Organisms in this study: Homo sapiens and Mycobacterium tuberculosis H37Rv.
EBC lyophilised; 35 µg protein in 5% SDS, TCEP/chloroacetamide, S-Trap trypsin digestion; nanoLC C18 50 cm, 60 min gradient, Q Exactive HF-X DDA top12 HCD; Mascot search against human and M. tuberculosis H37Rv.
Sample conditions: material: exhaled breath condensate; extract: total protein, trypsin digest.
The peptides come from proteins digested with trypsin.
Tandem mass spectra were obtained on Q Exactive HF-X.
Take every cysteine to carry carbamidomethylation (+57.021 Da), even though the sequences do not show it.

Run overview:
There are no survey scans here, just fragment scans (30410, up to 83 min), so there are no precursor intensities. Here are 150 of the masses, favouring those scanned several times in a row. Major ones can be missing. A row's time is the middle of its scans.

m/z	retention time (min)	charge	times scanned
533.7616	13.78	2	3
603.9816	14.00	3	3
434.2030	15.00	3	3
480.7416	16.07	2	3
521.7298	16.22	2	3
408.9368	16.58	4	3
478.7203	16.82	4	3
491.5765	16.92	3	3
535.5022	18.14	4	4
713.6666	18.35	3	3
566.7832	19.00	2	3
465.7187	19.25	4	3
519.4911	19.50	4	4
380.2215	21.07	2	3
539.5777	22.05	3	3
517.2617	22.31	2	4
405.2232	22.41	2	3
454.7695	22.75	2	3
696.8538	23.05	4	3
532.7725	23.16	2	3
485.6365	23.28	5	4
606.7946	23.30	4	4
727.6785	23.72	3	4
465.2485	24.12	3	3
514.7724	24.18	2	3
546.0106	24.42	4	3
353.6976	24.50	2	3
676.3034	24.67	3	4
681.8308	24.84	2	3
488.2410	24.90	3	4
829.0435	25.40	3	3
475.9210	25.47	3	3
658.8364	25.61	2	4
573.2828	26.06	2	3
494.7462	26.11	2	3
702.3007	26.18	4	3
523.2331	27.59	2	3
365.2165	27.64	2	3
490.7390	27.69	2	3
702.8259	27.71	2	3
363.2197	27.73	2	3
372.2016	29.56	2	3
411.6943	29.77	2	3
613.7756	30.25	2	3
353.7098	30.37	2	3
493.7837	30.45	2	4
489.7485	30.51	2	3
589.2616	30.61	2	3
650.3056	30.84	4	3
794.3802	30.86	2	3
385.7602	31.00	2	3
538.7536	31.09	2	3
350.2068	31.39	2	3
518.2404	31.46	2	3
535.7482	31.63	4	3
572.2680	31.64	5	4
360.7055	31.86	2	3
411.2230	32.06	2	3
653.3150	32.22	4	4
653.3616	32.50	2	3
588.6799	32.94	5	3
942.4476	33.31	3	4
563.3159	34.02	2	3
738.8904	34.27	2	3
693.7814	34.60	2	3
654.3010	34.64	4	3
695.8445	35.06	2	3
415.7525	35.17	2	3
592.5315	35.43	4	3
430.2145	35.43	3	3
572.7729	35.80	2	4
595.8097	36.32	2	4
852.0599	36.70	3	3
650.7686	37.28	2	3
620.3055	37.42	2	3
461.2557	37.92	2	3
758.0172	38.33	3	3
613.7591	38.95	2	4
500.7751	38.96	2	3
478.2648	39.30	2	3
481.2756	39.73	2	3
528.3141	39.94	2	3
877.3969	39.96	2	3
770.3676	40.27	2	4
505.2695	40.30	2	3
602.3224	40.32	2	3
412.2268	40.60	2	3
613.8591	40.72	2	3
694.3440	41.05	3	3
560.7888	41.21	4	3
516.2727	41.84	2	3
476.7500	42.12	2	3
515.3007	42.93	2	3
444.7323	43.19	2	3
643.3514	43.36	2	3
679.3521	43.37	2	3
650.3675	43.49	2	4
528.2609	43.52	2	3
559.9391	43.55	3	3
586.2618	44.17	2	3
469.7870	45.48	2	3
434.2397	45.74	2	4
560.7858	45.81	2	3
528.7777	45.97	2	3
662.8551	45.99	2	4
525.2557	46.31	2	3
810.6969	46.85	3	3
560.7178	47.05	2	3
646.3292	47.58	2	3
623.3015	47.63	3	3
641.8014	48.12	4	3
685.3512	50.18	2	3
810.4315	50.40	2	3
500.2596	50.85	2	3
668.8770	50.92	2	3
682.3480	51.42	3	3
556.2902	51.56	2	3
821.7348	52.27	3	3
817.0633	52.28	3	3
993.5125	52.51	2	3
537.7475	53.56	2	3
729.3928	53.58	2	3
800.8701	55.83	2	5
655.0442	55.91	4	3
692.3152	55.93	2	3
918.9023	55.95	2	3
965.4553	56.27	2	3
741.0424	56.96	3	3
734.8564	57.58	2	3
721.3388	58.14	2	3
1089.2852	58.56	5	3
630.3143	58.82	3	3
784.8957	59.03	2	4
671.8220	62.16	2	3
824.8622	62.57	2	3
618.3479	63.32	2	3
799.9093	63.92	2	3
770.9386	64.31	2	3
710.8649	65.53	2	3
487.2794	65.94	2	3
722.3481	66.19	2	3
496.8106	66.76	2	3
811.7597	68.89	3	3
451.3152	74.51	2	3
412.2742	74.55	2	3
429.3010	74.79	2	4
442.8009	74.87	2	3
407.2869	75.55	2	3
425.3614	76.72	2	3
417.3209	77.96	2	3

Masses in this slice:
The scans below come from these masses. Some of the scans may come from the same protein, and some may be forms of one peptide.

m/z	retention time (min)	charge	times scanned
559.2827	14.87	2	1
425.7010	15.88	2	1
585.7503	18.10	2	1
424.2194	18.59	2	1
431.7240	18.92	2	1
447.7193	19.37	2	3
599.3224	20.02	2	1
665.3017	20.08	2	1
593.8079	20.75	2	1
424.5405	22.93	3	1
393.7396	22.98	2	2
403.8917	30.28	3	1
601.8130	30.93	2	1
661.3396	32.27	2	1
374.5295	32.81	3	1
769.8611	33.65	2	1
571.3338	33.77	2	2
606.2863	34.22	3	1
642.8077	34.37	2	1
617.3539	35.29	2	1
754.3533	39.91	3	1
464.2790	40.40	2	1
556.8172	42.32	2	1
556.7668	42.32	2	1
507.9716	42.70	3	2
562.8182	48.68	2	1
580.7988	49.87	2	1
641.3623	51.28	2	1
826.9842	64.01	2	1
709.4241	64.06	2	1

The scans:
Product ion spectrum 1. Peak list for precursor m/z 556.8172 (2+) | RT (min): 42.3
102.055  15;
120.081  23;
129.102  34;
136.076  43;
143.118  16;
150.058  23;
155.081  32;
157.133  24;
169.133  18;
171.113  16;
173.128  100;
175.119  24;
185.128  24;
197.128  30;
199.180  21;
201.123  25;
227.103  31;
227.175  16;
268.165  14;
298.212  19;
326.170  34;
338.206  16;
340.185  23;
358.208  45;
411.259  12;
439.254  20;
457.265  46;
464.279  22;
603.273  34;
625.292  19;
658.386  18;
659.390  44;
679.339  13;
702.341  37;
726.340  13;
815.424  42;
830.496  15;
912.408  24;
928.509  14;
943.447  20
Proposed peptide: ALILVSPEDR (near certain, 99%)
Labelled peaks: 102.055 = immonium E; 157.133 = a2; 175.119 = y1; 185.128 = b2; 298.212 = b3; 603.273 = y5; 702.341 = y6; 815.424 = y7; 928.509 = y8

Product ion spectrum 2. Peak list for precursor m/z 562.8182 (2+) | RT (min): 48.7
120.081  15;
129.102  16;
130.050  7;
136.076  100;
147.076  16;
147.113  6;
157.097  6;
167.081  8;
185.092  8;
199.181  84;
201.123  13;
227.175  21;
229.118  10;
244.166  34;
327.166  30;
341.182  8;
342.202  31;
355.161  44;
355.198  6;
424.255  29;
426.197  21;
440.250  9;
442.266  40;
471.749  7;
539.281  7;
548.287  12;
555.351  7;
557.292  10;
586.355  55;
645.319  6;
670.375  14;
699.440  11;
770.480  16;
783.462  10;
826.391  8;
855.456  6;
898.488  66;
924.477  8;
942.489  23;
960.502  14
Proposed peptide: (pyro)-QSGVALPGSVVK (very likely, 90%)
Labelled peaks: 129.102 = y1-H2O; 147.113 = y1; 327.166 = a4; 341.182 = int PGSV; 355.161 = b4; 355.198 = int LPGS; 426.197 = b5; 440.250 = int PGSVV; 539.281 = b6; 586.355 = y6; 699.440 = y7; 770.480 = y8; 960.502 = b11-H2O

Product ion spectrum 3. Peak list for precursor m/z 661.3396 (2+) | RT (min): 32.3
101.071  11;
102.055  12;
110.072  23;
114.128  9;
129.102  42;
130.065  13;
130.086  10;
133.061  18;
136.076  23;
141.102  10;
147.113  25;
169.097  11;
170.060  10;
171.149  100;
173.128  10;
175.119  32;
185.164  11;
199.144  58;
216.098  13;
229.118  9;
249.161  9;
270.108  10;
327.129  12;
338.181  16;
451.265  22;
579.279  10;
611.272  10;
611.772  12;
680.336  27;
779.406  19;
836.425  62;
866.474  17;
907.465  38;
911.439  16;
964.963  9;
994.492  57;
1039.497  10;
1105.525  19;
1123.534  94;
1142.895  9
Proposed peptide: VVESAGVNDLYR (near certain, 99%)
Labelled peaks: 102.055 = immonium E; 136.076 = immonium Y; 171.149 = a2; 175.119 = y1; 199.144 = b2; 216.098 = int SAG; 229.118 = int VE; 338.181 = y2; 451.265 = y3; 680.336 = y5; 779.406 = y6; 836.425 = y7; 907.465 = y8; 994.492 = y9; 1105.525 = y10-H2O; 1123.534 = y10

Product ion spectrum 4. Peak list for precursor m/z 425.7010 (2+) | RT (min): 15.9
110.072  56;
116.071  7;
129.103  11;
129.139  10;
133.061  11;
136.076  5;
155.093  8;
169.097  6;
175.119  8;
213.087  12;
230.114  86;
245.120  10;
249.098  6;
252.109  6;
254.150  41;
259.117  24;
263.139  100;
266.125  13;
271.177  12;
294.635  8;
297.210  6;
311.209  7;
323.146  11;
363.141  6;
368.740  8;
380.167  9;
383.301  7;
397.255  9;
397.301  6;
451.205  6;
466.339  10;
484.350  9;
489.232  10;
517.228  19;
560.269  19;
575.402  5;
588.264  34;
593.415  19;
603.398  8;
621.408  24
Proposed peptide: HQGGHAPF (very likely, 95%)
Labelled peaks: 110.072 = immonium H; 169.097 = int AP; 249.098 = b2-NH3; 252.109 = int GGH; 259.117 = b5^2+; 263.139 = y2; 266.125 = b2; 294.635 = b6^2+; 323.146 = b3; 363.141 = b4-NH3; 380.167 = b4; 489.232 = a5; 517.228 = b5; 560.269 = a6; 588.264 = b6

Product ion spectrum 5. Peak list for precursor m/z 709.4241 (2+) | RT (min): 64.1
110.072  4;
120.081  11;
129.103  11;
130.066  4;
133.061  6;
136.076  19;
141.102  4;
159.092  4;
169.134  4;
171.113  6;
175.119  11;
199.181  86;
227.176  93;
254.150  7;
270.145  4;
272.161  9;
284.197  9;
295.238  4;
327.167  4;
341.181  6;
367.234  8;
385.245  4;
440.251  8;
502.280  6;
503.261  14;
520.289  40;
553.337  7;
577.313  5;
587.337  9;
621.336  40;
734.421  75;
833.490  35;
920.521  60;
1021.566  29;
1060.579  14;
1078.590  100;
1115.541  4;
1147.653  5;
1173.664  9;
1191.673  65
Proposed peptide: LLLGTSVLTPTFR (near certain, 99%)
Labelled peaks: 120.081 = immonium F; 171.113 = int LG; 175.119 = y1; 199.181 = a2; 227.176 = b2; 254.150 = int LGT-H2O; 272.161 = int LGT; 284.197 = int LLG; 385.245 = int LLGT; 502.280 = y4-H2O; 503.261 = y4-NH3; 520.289 = y4; 587.337 = y11-H2O^2+; 621.336 = y5; 734.421 = y6; 833.490 = y7; 920.521 = y8; 1021.566 = y9; 1060.579 = y10-H2O; 1078.590 = y10; 1173.664 = y11-H2O; 1191.673 = y11

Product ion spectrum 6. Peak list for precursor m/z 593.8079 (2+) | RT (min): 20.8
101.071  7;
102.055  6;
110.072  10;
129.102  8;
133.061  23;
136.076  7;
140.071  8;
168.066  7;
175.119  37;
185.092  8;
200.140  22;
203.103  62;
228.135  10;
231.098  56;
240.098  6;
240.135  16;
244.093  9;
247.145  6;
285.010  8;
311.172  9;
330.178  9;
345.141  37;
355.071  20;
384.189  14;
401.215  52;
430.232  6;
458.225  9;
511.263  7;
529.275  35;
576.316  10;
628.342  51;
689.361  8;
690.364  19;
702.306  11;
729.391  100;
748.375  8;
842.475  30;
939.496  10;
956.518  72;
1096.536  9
Proposed peptide: TENLTVQPER (near certain, 99%)
Labelled peaks: 101.071 = immonium Q; 102.055 = immonium E; 175.119 = y1; 200.140 = int NL-CO; 203.103 = a2; 228.135 = int NL; 231.098 = b2; 244.093 = int EN; 345.141 = b3; 384.189 = y3-NH3; 401.215 = y3; 430.232 = a4; 458.225 = b4; 511.263 = y4-H2O; 529.275 = y4; 628.342 = y5; 729.391 = y6; 842.475 = y7; 939.496 = y8-NH3; 956.518 = y8

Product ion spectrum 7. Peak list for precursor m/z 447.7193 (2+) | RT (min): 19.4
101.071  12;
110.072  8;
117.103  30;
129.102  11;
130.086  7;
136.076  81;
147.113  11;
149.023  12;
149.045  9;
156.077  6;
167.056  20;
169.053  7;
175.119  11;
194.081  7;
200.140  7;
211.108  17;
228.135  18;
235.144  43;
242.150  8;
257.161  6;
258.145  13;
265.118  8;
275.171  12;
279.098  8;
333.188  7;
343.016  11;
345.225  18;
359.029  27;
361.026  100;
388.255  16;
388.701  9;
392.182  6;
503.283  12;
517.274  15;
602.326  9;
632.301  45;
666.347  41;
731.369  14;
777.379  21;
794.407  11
Proposed peptide: YVDGDLGR (near certain, 99%)
Labelled peaks: 136.076 = immonium Y; 175.119 = y1; 235.144 = a2; 345.225 = y3; 517.274 = y5; 632.301 = y6; 731.369 = y7
Looks chimeric with: VQYDLQK, charge 2, m/z 447.24; its peaks: 147.113 = y1; 228.135 = b2; 275.171 = y2; 388.255 = y3; 503.283 = y4; 666.347 = y5; 794.407 = y6

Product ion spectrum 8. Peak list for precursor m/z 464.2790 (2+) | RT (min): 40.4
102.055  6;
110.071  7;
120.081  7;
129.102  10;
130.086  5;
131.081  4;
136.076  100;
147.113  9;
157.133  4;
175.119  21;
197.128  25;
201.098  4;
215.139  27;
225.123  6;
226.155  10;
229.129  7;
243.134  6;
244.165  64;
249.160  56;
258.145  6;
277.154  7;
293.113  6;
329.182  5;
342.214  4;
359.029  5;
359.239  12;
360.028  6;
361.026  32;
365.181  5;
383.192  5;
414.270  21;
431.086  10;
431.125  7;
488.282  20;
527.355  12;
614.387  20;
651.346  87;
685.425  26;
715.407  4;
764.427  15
Proposed peptide: ELASLGLPK (near certain, 99%)
Labelled peaks: 102.055 = a1; 129.102 = y1-H2O; 130.086 = y1-NH3; 147.113 = y1; 215.139 = a2; 225.123 = b2-H2O; 226.155 = y2-H2O; 243.134 = b2; 244.165 = y2; 258.145 = int SLG; 329.182 = int ASLG; 383.192 = b4-H2O; 414.270 = y4; 527.355 = y5; 614.387 = y6; 685.425 = y7
Looks chimeric with: YLYEIAR, charge 2, m/z 464.25; its peaks: 175.119 = y1; 277.154 = b2; 359.239 = y3; 488.282 = y4; 651.346 = y5; 764.427 = y6

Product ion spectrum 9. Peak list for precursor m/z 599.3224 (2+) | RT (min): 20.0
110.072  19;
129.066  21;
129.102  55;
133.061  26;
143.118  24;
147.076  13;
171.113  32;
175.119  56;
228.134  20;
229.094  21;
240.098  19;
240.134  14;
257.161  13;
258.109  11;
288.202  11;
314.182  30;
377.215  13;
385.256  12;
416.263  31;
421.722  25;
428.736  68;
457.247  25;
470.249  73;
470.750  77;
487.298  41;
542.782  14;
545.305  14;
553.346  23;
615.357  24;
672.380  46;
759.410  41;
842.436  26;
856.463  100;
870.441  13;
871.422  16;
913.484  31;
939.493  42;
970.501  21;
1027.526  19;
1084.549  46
Proposed peptide: LGGGGPSGQAGALR (near certain, 99%)
Labelled peaks: 129.066 = int AG; 143.118 = a2; 171.113 = b2; 175.119 = y1; 228.134 = b3; 229.094 = int GGGG; 288.202 = y2; 416.263 = y4; 428.736 = y9^2+; 457.247 = y10^2+; 487.298 = y5; 542.782 = y13^2+; 615.357 = y6; 672.380 = y7; 759.410 = y8; 856.463 = y9; 913.484 = y10; 970.501 = y11; 1027.526 = y12; 1084.549 = y13

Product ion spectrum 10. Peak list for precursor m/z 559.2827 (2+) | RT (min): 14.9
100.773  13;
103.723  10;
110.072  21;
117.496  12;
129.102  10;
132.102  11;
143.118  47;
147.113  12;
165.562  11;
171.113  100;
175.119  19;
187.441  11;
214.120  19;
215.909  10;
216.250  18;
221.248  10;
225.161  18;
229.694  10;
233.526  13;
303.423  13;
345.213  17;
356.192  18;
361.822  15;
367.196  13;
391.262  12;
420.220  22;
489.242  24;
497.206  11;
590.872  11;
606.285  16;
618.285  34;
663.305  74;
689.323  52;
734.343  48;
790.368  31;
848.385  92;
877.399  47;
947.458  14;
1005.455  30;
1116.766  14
Proposed peptide: VAVNAGADSTGR (near certain, 99%)
Labelled peaks: 143.118 = a2; 171.113 = b2; 175.119 = y1; 214.120 = int VN; 356.192 = int AVNA; 367.196 = b4-NH3; 420.220 = y4; 606.285 = y6; 663.305 = y7; 734.343 = y8; 848.385 = y9; 947.458 = y10

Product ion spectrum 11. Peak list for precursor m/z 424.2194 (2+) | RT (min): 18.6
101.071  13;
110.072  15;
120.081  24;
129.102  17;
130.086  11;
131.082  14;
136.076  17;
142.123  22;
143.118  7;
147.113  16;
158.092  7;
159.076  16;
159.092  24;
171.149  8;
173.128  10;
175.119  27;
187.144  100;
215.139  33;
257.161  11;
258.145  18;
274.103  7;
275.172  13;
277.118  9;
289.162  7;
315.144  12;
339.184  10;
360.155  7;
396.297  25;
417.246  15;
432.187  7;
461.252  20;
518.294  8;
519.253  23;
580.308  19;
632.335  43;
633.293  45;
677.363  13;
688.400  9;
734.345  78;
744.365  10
Proposed peptide: ITGDWQK (near certain, 99%)
Labelled peaks: 101.071 = immonium Q; 129.102 = y1-H2O; 130.086 = y1-NH3; 131.082 = int TG-CO; 147.113 = y1; 159.076 = int TG; 159.092 = immonium W; 187.144 = a2; 215.139 = b2; 257.161 = y2-H2O; 258.145 = y2-NH3; 274.103 = int TGD; 275.172 = y2; 315.144 = int WQ; 461.252 = y3; 633.293 = y5; 734.345 = y6

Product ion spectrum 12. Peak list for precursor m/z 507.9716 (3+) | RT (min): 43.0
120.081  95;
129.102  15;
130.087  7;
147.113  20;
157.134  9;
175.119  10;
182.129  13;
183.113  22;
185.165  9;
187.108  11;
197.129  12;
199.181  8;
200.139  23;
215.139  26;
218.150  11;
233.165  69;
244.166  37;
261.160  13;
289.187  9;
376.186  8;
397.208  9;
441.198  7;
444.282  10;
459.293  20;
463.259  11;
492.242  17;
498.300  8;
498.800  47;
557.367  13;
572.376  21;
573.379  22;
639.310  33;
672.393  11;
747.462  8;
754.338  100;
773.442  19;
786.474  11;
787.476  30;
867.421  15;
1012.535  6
Proposed peptide: ALILVSPEDRPALK (toss-up, 60%)
Labelled peaks: 129.102 = y1-H2O; 130.087 = y1-NH3; 147.113 = y1; 157.134 = a2; 463.259 = y8^2+; 1012.535 = y9
Looks chimeric with: FLDFSTER, charge 2, m/z 507.75; its peaks: 175.119 = y1; 261.160 = b2; 376.186 = b3; 492.242 = y4; 639.310 = y5; 754.338 = y6; 867.421 = y7

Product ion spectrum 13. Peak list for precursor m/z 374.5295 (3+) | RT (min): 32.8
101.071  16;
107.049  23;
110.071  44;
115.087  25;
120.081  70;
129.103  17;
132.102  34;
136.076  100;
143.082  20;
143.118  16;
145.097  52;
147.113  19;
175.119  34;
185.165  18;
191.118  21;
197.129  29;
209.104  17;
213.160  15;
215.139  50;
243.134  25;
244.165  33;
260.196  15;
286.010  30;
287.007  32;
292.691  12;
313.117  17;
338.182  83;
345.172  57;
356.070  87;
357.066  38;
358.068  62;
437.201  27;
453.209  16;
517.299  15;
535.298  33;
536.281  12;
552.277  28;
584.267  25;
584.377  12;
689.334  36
Proposed peptide: TAFLHVDYR (near certain, 99%)
Labelled peaks: 110.071 = immonium H; 120.081 = immonium F; 136.076 = immonium Y; 145.097 = a2; 175.119 = y1; 338.182 = y2; 345.172 = y5^2+; 453.209 = y3; 552.277 = y4; 689.334 = y5

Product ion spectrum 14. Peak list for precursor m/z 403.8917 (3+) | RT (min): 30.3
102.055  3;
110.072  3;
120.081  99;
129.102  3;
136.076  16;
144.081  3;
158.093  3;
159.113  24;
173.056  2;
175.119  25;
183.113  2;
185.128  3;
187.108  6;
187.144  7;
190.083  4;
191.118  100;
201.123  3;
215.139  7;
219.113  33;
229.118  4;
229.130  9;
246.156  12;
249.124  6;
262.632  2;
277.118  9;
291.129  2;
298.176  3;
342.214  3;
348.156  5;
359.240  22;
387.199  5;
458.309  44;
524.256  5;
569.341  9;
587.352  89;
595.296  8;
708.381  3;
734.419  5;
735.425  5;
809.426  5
Proposed peptide: SVLTTLAHPDR (very likely, 90%)
Labelled peaks: 110.072 = immonium H; 158.093 = y1-NH3; 159.113 = a2; 175.119 = y1; 187.108 = b2; 262.632 = y4^2+; 387.199 = y3; 524.256 = y4; 595.296 = y5; 708.381 = y6; 809.426 = y7
Looks chimeric with: AFEVIAR, charge 2, m/z 403.23; its peaks: 219.113 = b2; 246.156 = y2; 348.156 = b3; 359.240 = y3; 458.309 = y4; 587.352 = y5; 734.419 = y6

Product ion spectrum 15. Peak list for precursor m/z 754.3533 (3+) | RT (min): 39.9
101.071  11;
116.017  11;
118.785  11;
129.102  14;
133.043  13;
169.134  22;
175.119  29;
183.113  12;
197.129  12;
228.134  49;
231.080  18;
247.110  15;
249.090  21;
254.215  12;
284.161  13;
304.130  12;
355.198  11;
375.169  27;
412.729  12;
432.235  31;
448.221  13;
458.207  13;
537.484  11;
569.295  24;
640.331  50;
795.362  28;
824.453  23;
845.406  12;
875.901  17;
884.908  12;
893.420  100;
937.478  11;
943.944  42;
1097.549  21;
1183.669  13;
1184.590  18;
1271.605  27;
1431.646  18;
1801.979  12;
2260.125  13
Proposed peptide: AGVM(ox)TPVSACSSGSEAIAHAWR (near certain, 99%)
Labelled peaks: 101.071 = a2; 133.043 = immonium C(cam); 169.134 = int PV-CO; 175.119 = y1; 197.129 = int PV; 228.134 = b3; 231.080 = int M(ox)T-H2O; 247.110 = int VM(ox); 249.090 = int M(ox)T; 284.161 = int PVS; 304.130 = int GVM(ox); 355.198 = int PVSA; 375.169 = b4; 412.729 = y7^2+; 432.235 = y3; 458.207 = b5-H2O; 569.295 = y4; 640.331 = y5; 795.362 = y15^2+; 824.453 = y7; 884.908 = y17-NH3^2+; 893.420 = y17^2+; 943.944 = y18^2+; 1097.549 = y10; 1184.590 = y11; 1271.605 = y12; 1431.646 = y13

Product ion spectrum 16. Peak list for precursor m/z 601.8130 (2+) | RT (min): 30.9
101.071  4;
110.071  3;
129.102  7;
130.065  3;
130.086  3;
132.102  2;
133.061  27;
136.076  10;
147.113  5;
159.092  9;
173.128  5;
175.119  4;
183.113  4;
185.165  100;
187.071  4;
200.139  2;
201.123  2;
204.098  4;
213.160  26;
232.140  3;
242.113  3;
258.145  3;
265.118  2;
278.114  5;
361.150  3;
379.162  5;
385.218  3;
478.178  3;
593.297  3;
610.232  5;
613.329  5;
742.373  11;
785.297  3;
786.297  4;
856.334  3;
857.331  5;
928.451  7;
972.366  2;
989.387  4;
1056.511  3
Proposed peptide: RIDIDEWQK (very likely, 85%)
Labelled peaks: 101.071 = immonium Q; 129.102 = y1-H2O; 130.086 = y1-NH3; 147.113 = y1; 159.092 = immonium W; 258.145 = y2-NH3; 385.218 = b3; 593.297 = prec-NH3^2+; 613.329 = b5; 742.373 = b6; 928.451 = b7; 1056.511 = b8

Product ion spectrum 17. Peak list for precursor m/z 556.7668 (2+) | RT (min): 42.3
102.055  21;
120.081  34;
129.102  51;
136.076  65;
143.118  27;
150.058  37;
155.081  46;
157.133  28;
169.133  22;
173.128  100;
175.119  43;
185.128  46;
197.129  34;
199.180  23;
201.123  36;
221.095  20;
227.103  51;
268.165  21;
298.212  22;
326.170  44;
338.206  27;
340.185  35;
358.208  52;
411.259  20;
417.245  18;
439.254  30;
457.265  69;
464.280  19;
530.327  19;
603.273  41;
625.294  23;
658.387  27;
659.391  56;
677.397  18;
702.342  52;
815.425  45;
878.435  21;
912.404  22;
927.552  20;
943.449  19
Proposed peptide: SLEDYFPNK (very likely, 90%)
Labelled peaks: 102.055 = immonium E; 120.081 = immonium F; 129.102 = y1-H2O; 136.076 = immonium Y; 173.128 = a2; 201.123 = b2; 358.208 = y3; 912.404 = y7

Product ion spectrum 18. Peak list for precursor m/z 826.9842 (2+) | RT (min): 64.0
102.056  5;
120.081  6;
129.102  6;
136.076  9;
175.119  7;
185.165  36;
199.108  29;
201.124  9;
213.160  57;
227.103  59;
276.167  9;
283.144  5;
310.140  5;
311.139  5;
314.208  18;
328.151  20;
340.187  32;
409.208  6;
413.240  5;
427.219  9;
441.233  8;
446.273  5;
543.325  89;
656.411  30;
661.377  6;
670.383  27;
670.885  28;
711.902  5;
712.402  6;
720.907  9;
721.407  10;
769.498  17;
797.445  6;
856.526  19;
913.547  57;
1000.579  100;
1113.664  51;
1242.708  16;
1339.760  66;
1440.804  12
Proposed peptide: LVTPELSGSLLPGITR (near certain, 99%)
Labelled peaks: 102.056 = immonium E; 175.119 = y1; 185.165 = a2; 199.108 = int TP; 201.124 = int VT; 213.160 = b2; 227.103 = int PE; 276.167 = y2; 310.140 = int TPE-H2O; 314.208 = b3; 328.151 = int TPE; 340.187 = int PEL; 427.219 = int VTPE; 441.233 = int TPEL; 446.273 = y4; 543.325 = y5; 656.411 = y6; 661.377 = y13-H2O^2+; 670.383 = y13^2+; 670.885 = y13^2+ isotope; 711.902 = y14-H2O^2+; 712.402 = y14-H2O^2+ isotope; 720.907 = y14^2+; 721.407 = y14^2+ isotope; 769.498 = y7; 797.445 = b8; 856.526 = y8; 913.547 = y9; 1000.579 = y10; 1113.664 = y11; 1242.708 = y12; 1339.760 = y13; 1440.804 = y14

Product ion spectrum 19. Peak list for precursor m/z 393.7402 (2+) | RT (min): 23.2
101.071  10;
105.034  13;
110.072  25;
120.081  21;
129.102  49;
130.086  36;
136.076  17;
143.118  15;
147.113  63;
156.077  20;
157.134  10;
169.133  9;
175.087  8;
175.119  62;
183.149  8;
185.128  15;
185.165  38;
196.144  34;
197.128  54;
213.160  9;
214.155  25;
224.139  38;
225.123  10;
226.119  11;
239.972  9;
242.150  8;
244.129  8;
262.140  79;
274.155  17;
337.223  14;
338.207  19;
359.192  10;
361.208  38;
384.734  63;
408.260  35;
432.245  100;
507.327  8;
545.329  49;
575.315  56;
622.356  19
Proposed peptide: QLIAVDK (near certain, 99%)
Labelled peaks: 101.071 = a1; 129.102 = y1-H2O; 130.086 = y1-NH3; 147.113 = y1; 157.134 = int IA-CO; 185.128 = int IA; 214.155 = a2; 224.139 = b2-H2O; 225.123 = b2-NH3; 242.150 = b2; 244.129 = y2-H2O; 262.140 = y2; 337.223 = b3-H2O; 338.207 = b3-NH3; 361.208 = y3; 384.734 = prec-H2O^2+; 408.260 = b4-H2O; 432.245 = y4; 507.327 = b5-H2O; 545.329 = y5; 622.356 = b6-H2O

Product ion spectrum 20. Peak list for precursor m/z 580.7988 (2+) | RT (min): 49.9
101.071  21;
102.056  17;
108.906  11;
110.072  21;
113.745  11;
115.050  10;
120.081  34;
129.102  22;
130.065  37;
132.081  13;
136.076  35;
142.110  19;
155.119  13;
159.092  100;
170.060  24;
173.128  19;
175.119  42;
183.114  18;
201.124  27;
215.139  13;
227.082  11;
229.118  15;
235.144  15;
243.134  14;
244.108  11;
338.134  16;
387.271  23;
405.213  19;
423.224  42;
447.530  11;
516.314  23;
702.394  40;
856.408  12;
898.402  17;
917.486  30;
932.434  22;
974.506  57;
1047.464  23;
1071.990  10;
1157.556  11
Proposed peptide: WGSQWELVR (near certain, 99%)
Labelled peaks: 101.071 = immonium Q; 102.056 = immonium E; 159.092 = immonium W; 175.119 = y1; 244.108 = b2; 387.271 = y3; 516.314 = y4; 702.394 = y5; 917.486 = y7; 974.506 = y8

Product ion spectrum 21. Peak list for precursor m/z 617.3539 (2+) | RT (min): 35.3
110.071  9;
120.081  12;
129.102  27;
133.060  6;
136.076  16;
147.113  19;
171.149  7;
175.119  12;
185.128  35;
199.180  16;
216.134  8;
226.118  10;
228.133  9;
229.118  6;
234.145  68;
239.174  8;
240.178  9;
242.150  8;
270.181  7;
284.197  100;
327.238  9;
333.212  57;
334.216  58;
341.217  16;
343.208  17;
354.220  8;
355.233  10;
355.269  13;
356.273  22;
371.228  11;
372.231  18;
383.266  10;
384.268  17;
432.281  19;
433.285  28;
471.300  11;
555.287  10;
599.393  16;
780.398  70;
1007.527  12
Proposed peptide: LLGAVPQPDPAR (near certain, 99%)
Labelled peaks: 175.119 = y1; 199.180 = a2; 228.133 = int GAV; 242.150 = int LGA; 284.197 = b3; 327.238 = a4; 341.217 = int LGAV; 343.208 = y3; 355.233 = b4; 555.287 = y5; 780.398 = y7; 1007.527 = y10

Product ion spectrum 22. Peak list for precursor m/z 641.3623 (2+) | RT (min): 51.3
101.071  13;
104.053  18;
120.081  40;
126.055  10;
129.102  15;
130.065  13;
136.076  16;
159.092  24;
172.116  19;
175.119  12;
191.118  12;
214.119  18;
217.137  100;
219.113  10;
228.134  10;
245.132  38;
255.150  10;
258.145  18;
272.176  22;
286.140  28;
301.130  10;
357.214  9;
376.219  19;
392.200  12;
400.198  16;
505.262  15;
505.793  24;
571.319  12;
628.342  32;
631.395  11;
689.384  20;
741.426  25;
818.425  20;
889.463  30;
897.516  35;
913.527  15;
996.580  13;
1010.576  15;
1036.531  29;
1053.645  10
Proposed peptide: N(deam)GIVGVIGPNGVGK (very likely, 85%)
Labelled peaks: 129.102 = y1-H2O; 258.145 = a3; 286.140 = b3; 571.319 = y6; 628.342 = y7; 741.426 = y8; 897.516 = y10; 996.580 = y11

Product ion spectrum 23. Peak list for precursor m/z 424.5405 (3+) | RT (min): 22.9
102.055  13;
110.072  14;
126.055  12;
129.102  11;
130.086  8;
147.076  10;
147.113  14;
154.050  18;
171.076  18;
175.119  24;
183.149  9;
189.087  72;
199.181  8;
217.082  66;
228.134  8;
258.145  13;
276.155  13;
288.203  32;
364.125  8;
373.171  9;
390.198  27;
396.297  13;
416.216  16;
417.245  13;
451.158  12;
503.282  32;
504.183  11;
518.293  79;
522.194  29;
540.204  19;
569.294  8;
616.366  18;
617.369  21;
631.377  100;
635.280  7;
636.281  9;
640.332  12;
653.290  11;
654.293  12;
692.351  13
Relative to scan 15, this peptide measures about 989.44 Da lighter. Shared peaks include scan 15's y1, y4 and y5.
Proposed peptide: SSGSEAIAHAWR (toss-up, 60%)
Labelled peaks: 102.055 = immonium E; 110.072 = immonium H; 147.076 = a2; 175.119 = y1; 569.294 = y4; 640.332 = y5

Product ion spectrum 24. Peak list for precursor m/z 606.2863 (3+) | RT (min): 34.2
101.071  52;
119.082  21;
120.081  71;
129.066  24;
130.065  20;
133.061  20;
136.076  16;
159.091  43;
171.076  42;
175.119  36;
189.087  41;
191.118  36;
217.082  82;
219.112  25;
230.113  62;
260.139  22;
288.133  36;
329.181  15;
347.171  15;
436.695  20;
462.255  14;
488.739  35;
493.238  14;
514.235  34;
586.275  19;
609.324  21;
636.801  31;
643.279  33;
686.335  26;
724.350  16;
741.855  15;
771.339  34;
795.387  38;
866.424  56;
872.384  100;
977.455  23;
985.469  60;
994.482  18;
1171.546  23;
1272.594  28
Proposed peptide: TDTQVTWLTQESHDR (near certain, 99%)
Labelled peaks: 101.071 = immonium Q; 159.091 = immonium W; 175.119 = y1; 189.087 = a2; 217.082 = b2; 230.113 = int TQ; 260.139 = int TW-CO; 288.133 = int TW; 329.181 = int TQV; 436.695 = y7^2+; 493.238 = y8^2+; 514.235 = y4; 586.275 = y9^2+; 636.801 = y10^2+; 643.279 = y5; 686.335 = y11^2+; 741.855 = y12-NH3^2+; 771.339 = y6; 872.384 = y7; 985.469 = y8; 1171.546 = y9; 1272.594 = y10
Looks chimeric with: FAQAADFSVEK, charge 2, m/z 606.80; its peaks: 219.112 = b2; 347.171 = b3; 462.255 = y4; 609.324 = y5; 724.350 = y6; 795.387 = y7; 866.424 = y8; 994.482 = y9

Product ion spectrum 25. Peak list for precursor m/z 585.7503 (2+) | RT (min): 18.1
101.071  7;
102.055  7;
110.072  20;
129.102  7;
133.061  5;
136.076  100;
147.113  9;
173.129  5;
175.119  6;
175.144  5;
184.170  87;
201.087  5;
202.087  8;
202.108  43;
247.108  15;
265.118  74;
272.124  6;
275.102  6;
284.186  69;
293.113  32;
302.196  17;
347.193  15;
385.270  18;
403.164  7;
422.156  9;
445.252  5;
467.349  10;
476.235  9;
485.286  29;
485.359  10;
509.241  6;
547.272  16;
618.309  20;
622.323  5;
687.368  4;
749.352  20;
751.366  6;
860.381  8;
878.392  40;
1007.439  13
Proposed peptide: YEEMAAEAEK (near certain, 99%)
Labelled peaks: 102.055 = immonium E; 129.102 = y1-H2O; 136.076 = immonium Y; 147.113 = y1; 201.087 = int AE; 265.118 = a2; 272.124 = int AAE; 275.102 = b2-H2O; 293.113 = b2; 347.193 = y3; 403.164 = int EMAA; 422.156 = b3; 476.235 = y4; 547.272 = y5; 618.309 = y6; 749.352 = y7; 860.381 = y8-H2O; 878.392 = y8; 1007.439 = y9

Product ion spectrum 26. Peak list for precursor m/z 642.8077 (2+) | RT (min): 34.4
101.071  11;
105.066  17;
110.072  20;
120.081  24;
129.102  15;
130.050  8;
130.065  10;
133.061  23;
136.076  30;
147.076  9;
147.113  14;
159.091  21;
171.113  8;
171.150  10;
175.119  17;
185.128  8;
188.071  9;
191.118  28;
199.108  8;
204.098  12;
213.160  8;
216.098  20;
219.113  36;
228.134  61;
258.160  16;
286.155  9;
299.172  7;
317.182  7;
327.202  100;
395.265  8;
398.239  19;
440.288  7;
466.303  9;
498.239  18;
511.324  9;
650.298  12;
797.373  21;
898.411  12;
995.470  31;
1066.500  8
Proposed peptide: AFAPTFAESSEK (near certain, 99%)
Labelled peaks: 120.081 = immonium F; 129.102 = y1-H2O; 147.113 = y1; 191.118 = a2; 219.113 = b2; 498.239 = y9^2+; 650.298 = y6; 797.373 = y7; 898.411 = y8; 995.470 = y9; 1066.500 = y10

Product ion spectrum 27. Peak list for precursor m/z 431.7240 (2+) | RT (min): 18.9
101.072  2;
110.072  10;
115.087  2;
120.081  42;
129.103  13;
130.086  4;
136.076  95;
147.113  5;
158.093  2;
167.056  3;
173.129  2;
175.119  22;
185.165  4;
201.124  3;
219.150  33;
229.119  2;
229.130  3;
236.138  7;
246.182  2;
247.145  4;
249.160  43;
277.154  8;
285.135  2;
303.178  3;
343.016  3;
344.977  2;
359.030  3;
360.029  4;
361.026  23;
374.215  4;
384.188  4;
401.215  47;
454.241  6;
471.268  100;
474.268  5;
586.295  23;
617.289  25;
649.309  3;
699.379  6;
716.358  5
Proposed peptide: YLDPAQR (near certain, 99%)
Labelled peaks: 101.072 = immonium Q; 136.076 = immonium Y; 158.093 = y1-NH3; 175.119 = y1; 201.124 = int LD-CO; 229.119 = int LD; 236.138 = y4^2+; 249.160 = a2; 277.154 = b2; 285.135 = y5-NH3^2+; 303.178 = y2; 374.215 = y3; 454.241 = y4-NH3; 471.268 = y4; 586.295 = y5; 699.379 = y6

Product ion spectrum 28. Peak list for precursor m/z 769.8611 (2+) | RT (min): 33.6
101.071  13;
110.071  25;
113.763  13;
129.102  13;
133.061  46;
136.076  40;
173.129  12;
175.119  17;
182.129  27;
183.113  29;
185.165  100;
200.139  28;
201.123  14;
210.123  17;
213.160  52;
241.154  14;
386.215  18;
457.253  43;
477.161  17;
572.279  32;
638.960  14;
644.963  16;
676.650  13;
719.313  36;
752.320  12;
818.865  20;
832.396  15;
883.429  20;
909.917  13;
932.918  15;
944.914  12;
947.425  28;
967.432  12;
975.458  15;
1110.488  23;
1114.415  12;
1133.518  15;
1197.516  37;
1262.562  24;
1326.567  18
Proposed peptide: IVESYDLM(ox)N(deam)AGGPR (near certain, 99%)
Labelled peaks: 136.076 = immonium Y; 175.119 = y1; 185.165 = a2; 213.160 = b2; 386.215 = y4; 457.253 = y5; 572.279 = y6; 719.313 = y7; 832.396 = y8; 883.429 = y9-CH4SO; 947.425 = y9; 1110.488 = y10; 1133.518 = y11-CH4SO; 1197.516 = y11; 1262.562 = y12-CH4SO; 1326.567 = y12

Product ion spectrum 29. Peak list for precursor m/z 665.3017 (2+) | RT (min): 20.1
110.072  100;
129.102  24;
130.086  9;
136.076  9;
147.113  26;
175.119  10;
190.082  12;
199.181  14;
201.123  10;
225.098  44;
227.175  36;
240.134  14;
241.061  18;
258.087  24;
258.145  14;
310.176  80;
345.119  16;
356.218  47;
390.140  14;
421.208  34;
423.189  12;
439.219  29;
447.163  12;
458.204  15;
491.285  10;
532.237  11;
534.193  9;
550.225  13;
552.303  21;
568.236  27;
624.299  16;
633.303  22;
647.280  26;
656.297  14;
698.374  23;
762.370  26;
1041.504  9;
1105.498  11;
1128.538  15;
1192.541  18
Proposed peptide: HSIDDPIEM(ox)EK (near certain, 99%)
Labelled peaks: 110.072 = immonium H; 129.102 = y1-H2O; 130.086 = y1-NH3; 147.113 = y1; 225.098 = b2; 258.145 = y2-H2O; 423.189 = y3; 550.225 = b5-H2O; 568.236 = b5; 633.303 = prec-CH4SO^2+; 647.280 = b6-H2O; 656.297 = prec-H2O^2+; 698.374 = y6-CH4SO; 762.370 = y6; 1041.504 = y9-CH4SO; 1105.498 = y9; 1128.538 = y10-CH4SO; 1192.541 = y10

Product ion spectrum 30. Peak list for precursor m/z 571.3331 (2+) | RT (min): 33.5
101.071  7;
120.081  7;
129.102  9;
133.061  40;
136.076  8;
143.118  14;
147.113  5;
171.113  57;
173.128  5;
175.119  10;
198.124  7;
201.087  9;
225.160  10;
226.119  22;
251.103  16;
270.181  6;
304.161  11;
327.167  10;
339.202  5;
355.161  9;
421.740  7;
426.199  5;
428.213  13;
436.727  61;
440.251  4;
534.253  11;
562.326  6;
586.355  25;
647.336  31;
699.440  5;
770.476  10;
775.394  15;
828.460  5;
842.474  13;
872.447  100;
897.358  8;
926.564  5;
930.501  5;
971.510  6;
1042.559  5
Against scan 2, this peptide measures about 17.03 Da heavier. Recurring here: that scan's y1, y6, y7 and y8.
Proposed peptide: QSGVALPGSVVK (very likely, 90%)
Labelled peaks: 101.071 = a1; 129.102 = y1-H2O; 147.113 = y1; 355.161 = b4-NH3; 426.199 = b5-NH3; 562.326 = prec-H2O^2+; 586.355 = y6; 699.440 = y7; 770.476 = y8; 926.564 = y10
Looks chimeric with: VAVPQLTEER, charge 2, m/z 571.31; its peaks: 171.113 = b2; 175.119 = y1; 270.181 = b3; 304.161 = y2; 534.253 = y4; 647.336 = y5; 775.394 = y6; 872.447 = y7; 971.510 = y8

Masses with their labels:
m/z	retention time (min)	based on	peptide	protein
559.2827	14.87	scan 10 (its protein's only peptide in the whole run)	VAVNAGADSTGR	Rv0023 (rests on one peptide)
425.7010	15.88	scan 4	HQGGHAPF	fgd1
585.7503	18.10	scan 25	YEEMAAEAEK	ettA
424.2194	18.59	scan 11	ITGDWQK	rpsP
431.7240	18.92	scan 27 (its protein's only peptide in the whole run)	YLDPAQR	panC (or a close relative) (rests on one peptide)
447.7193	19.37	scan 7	YVDGDLGR	Acetoacetate decarboxylase (O53564)
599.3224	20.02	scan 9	LGGGGPSGQAGALR	rpsI
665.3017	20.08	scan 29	HSIDDPIEM(ox)EK	fgd1
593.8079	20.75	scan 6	TENLTVQPER	espC
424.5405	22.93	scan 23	SSGSEAIAHAWR (uncertain)	kasA, if the peptide is right
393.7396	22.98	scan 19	QLIAVDK	ilvE
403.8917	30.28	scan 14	SVLTTLAHPDR	murE
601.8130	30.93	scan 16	RIDIDEWQK	ilvE
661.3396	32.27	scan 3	VVESAGVNDLYR	oppD
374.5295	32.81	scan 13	TAFLHVDYR	Acyl-coenzyme A thioesterase THEM4 (O06307)
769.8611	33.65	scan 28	IVESYDLM(ox)N(deam)AGGPR	kasA
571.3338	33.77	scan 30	QSGVALPGSVVK	greA
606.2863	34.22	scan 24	TDTQVTWLTQESHDR	greA
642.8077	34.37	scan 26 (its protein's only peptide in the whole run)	AFAPTFAESSEK	trxB1 (rests on one peptide)
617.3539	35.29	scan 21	LLGAVPQPDPAR	oppD
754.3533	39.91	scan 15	AGVM(ox)TPVSACSSGSEAIAHAWR	kasA
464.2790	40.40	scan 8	ELASLGLPK	Acetoacetate decarboxylase (O53564)
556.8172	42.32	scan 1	ALILVSPEDR	rpsI
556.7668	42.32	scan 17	SLEDYFPNK	rpsI
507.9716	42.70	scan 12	ALILVSPEDRPALK (uncertain)	rpsI, if the peptide is right
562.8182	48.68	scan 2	(pyro)-QSGVALPGSVVK	greA
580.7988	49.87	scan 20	WGSQWELVR	fadE36
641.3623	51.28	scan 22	N(deam)GIVGVIGPNGVGK	ettA
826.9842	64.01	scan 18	LVTPELSGSLLPGITR	ilvE
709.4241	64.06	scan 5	LLLGTSVLTPTFR	fgd1

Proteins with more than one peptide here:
- Scans 1, 9 and 17: 3 peptides of Small ribosomal subunit protein uS9 (rpsI, P9WH25). These scans cover residues 55-63, 88-101 and 107-116 of its 151 residues. Scan 12 may belong here too.
- Scans 2, 24 and 30: 2 peptides of Transcription elongation factor GreA (greA, P9WMT9). These scans cover residues 2-16 and 82-93 of its 164 residues.
- Scans 3 and 21: 2 peptides of Oligopeptide transport ATP-binding protein OppD (oppD, P9WQJ5). These scans cover residues 233-244 and 599-610 of its 612 residues.
- Scans 4, 5 and 29: 3 peptides of F420-dependent glucose-6-phosphate dehydrogenase (fgd1, P9WNE1). These scans cover residues 46-53, 68-80 and 260-270 of its 336 residues.
- Scans 7 and 8: 2 peptides of Acetoacetate decarboxylase (Rv3519, O53564). These scans cover residues 64-71 and 207-215 of its 236 residues.
- Scans 15 and 28: 2 peptides of 3-oxoacyl-[acyl-carrier-protein] synthase 1 (kasA, P9WQD9). These scans cover residues 122-135 and 162-183 of its 416 residues. Scan 23 may belong here too.
- Scans 16, 18 and 19: 3 peptides of Branched-chain-amino-acid aminotransferase (ilvE, P9WQ75). These scans cover residues 125-131, 258-273 and 291-299 of its 368 residues.
- Scans 22 and 25: 2 peptides of Energy-dependent translational throttle protein EttA (ettA, P9WQK3). These scans cover residues 291-300 and 347-360 of its 558 residues.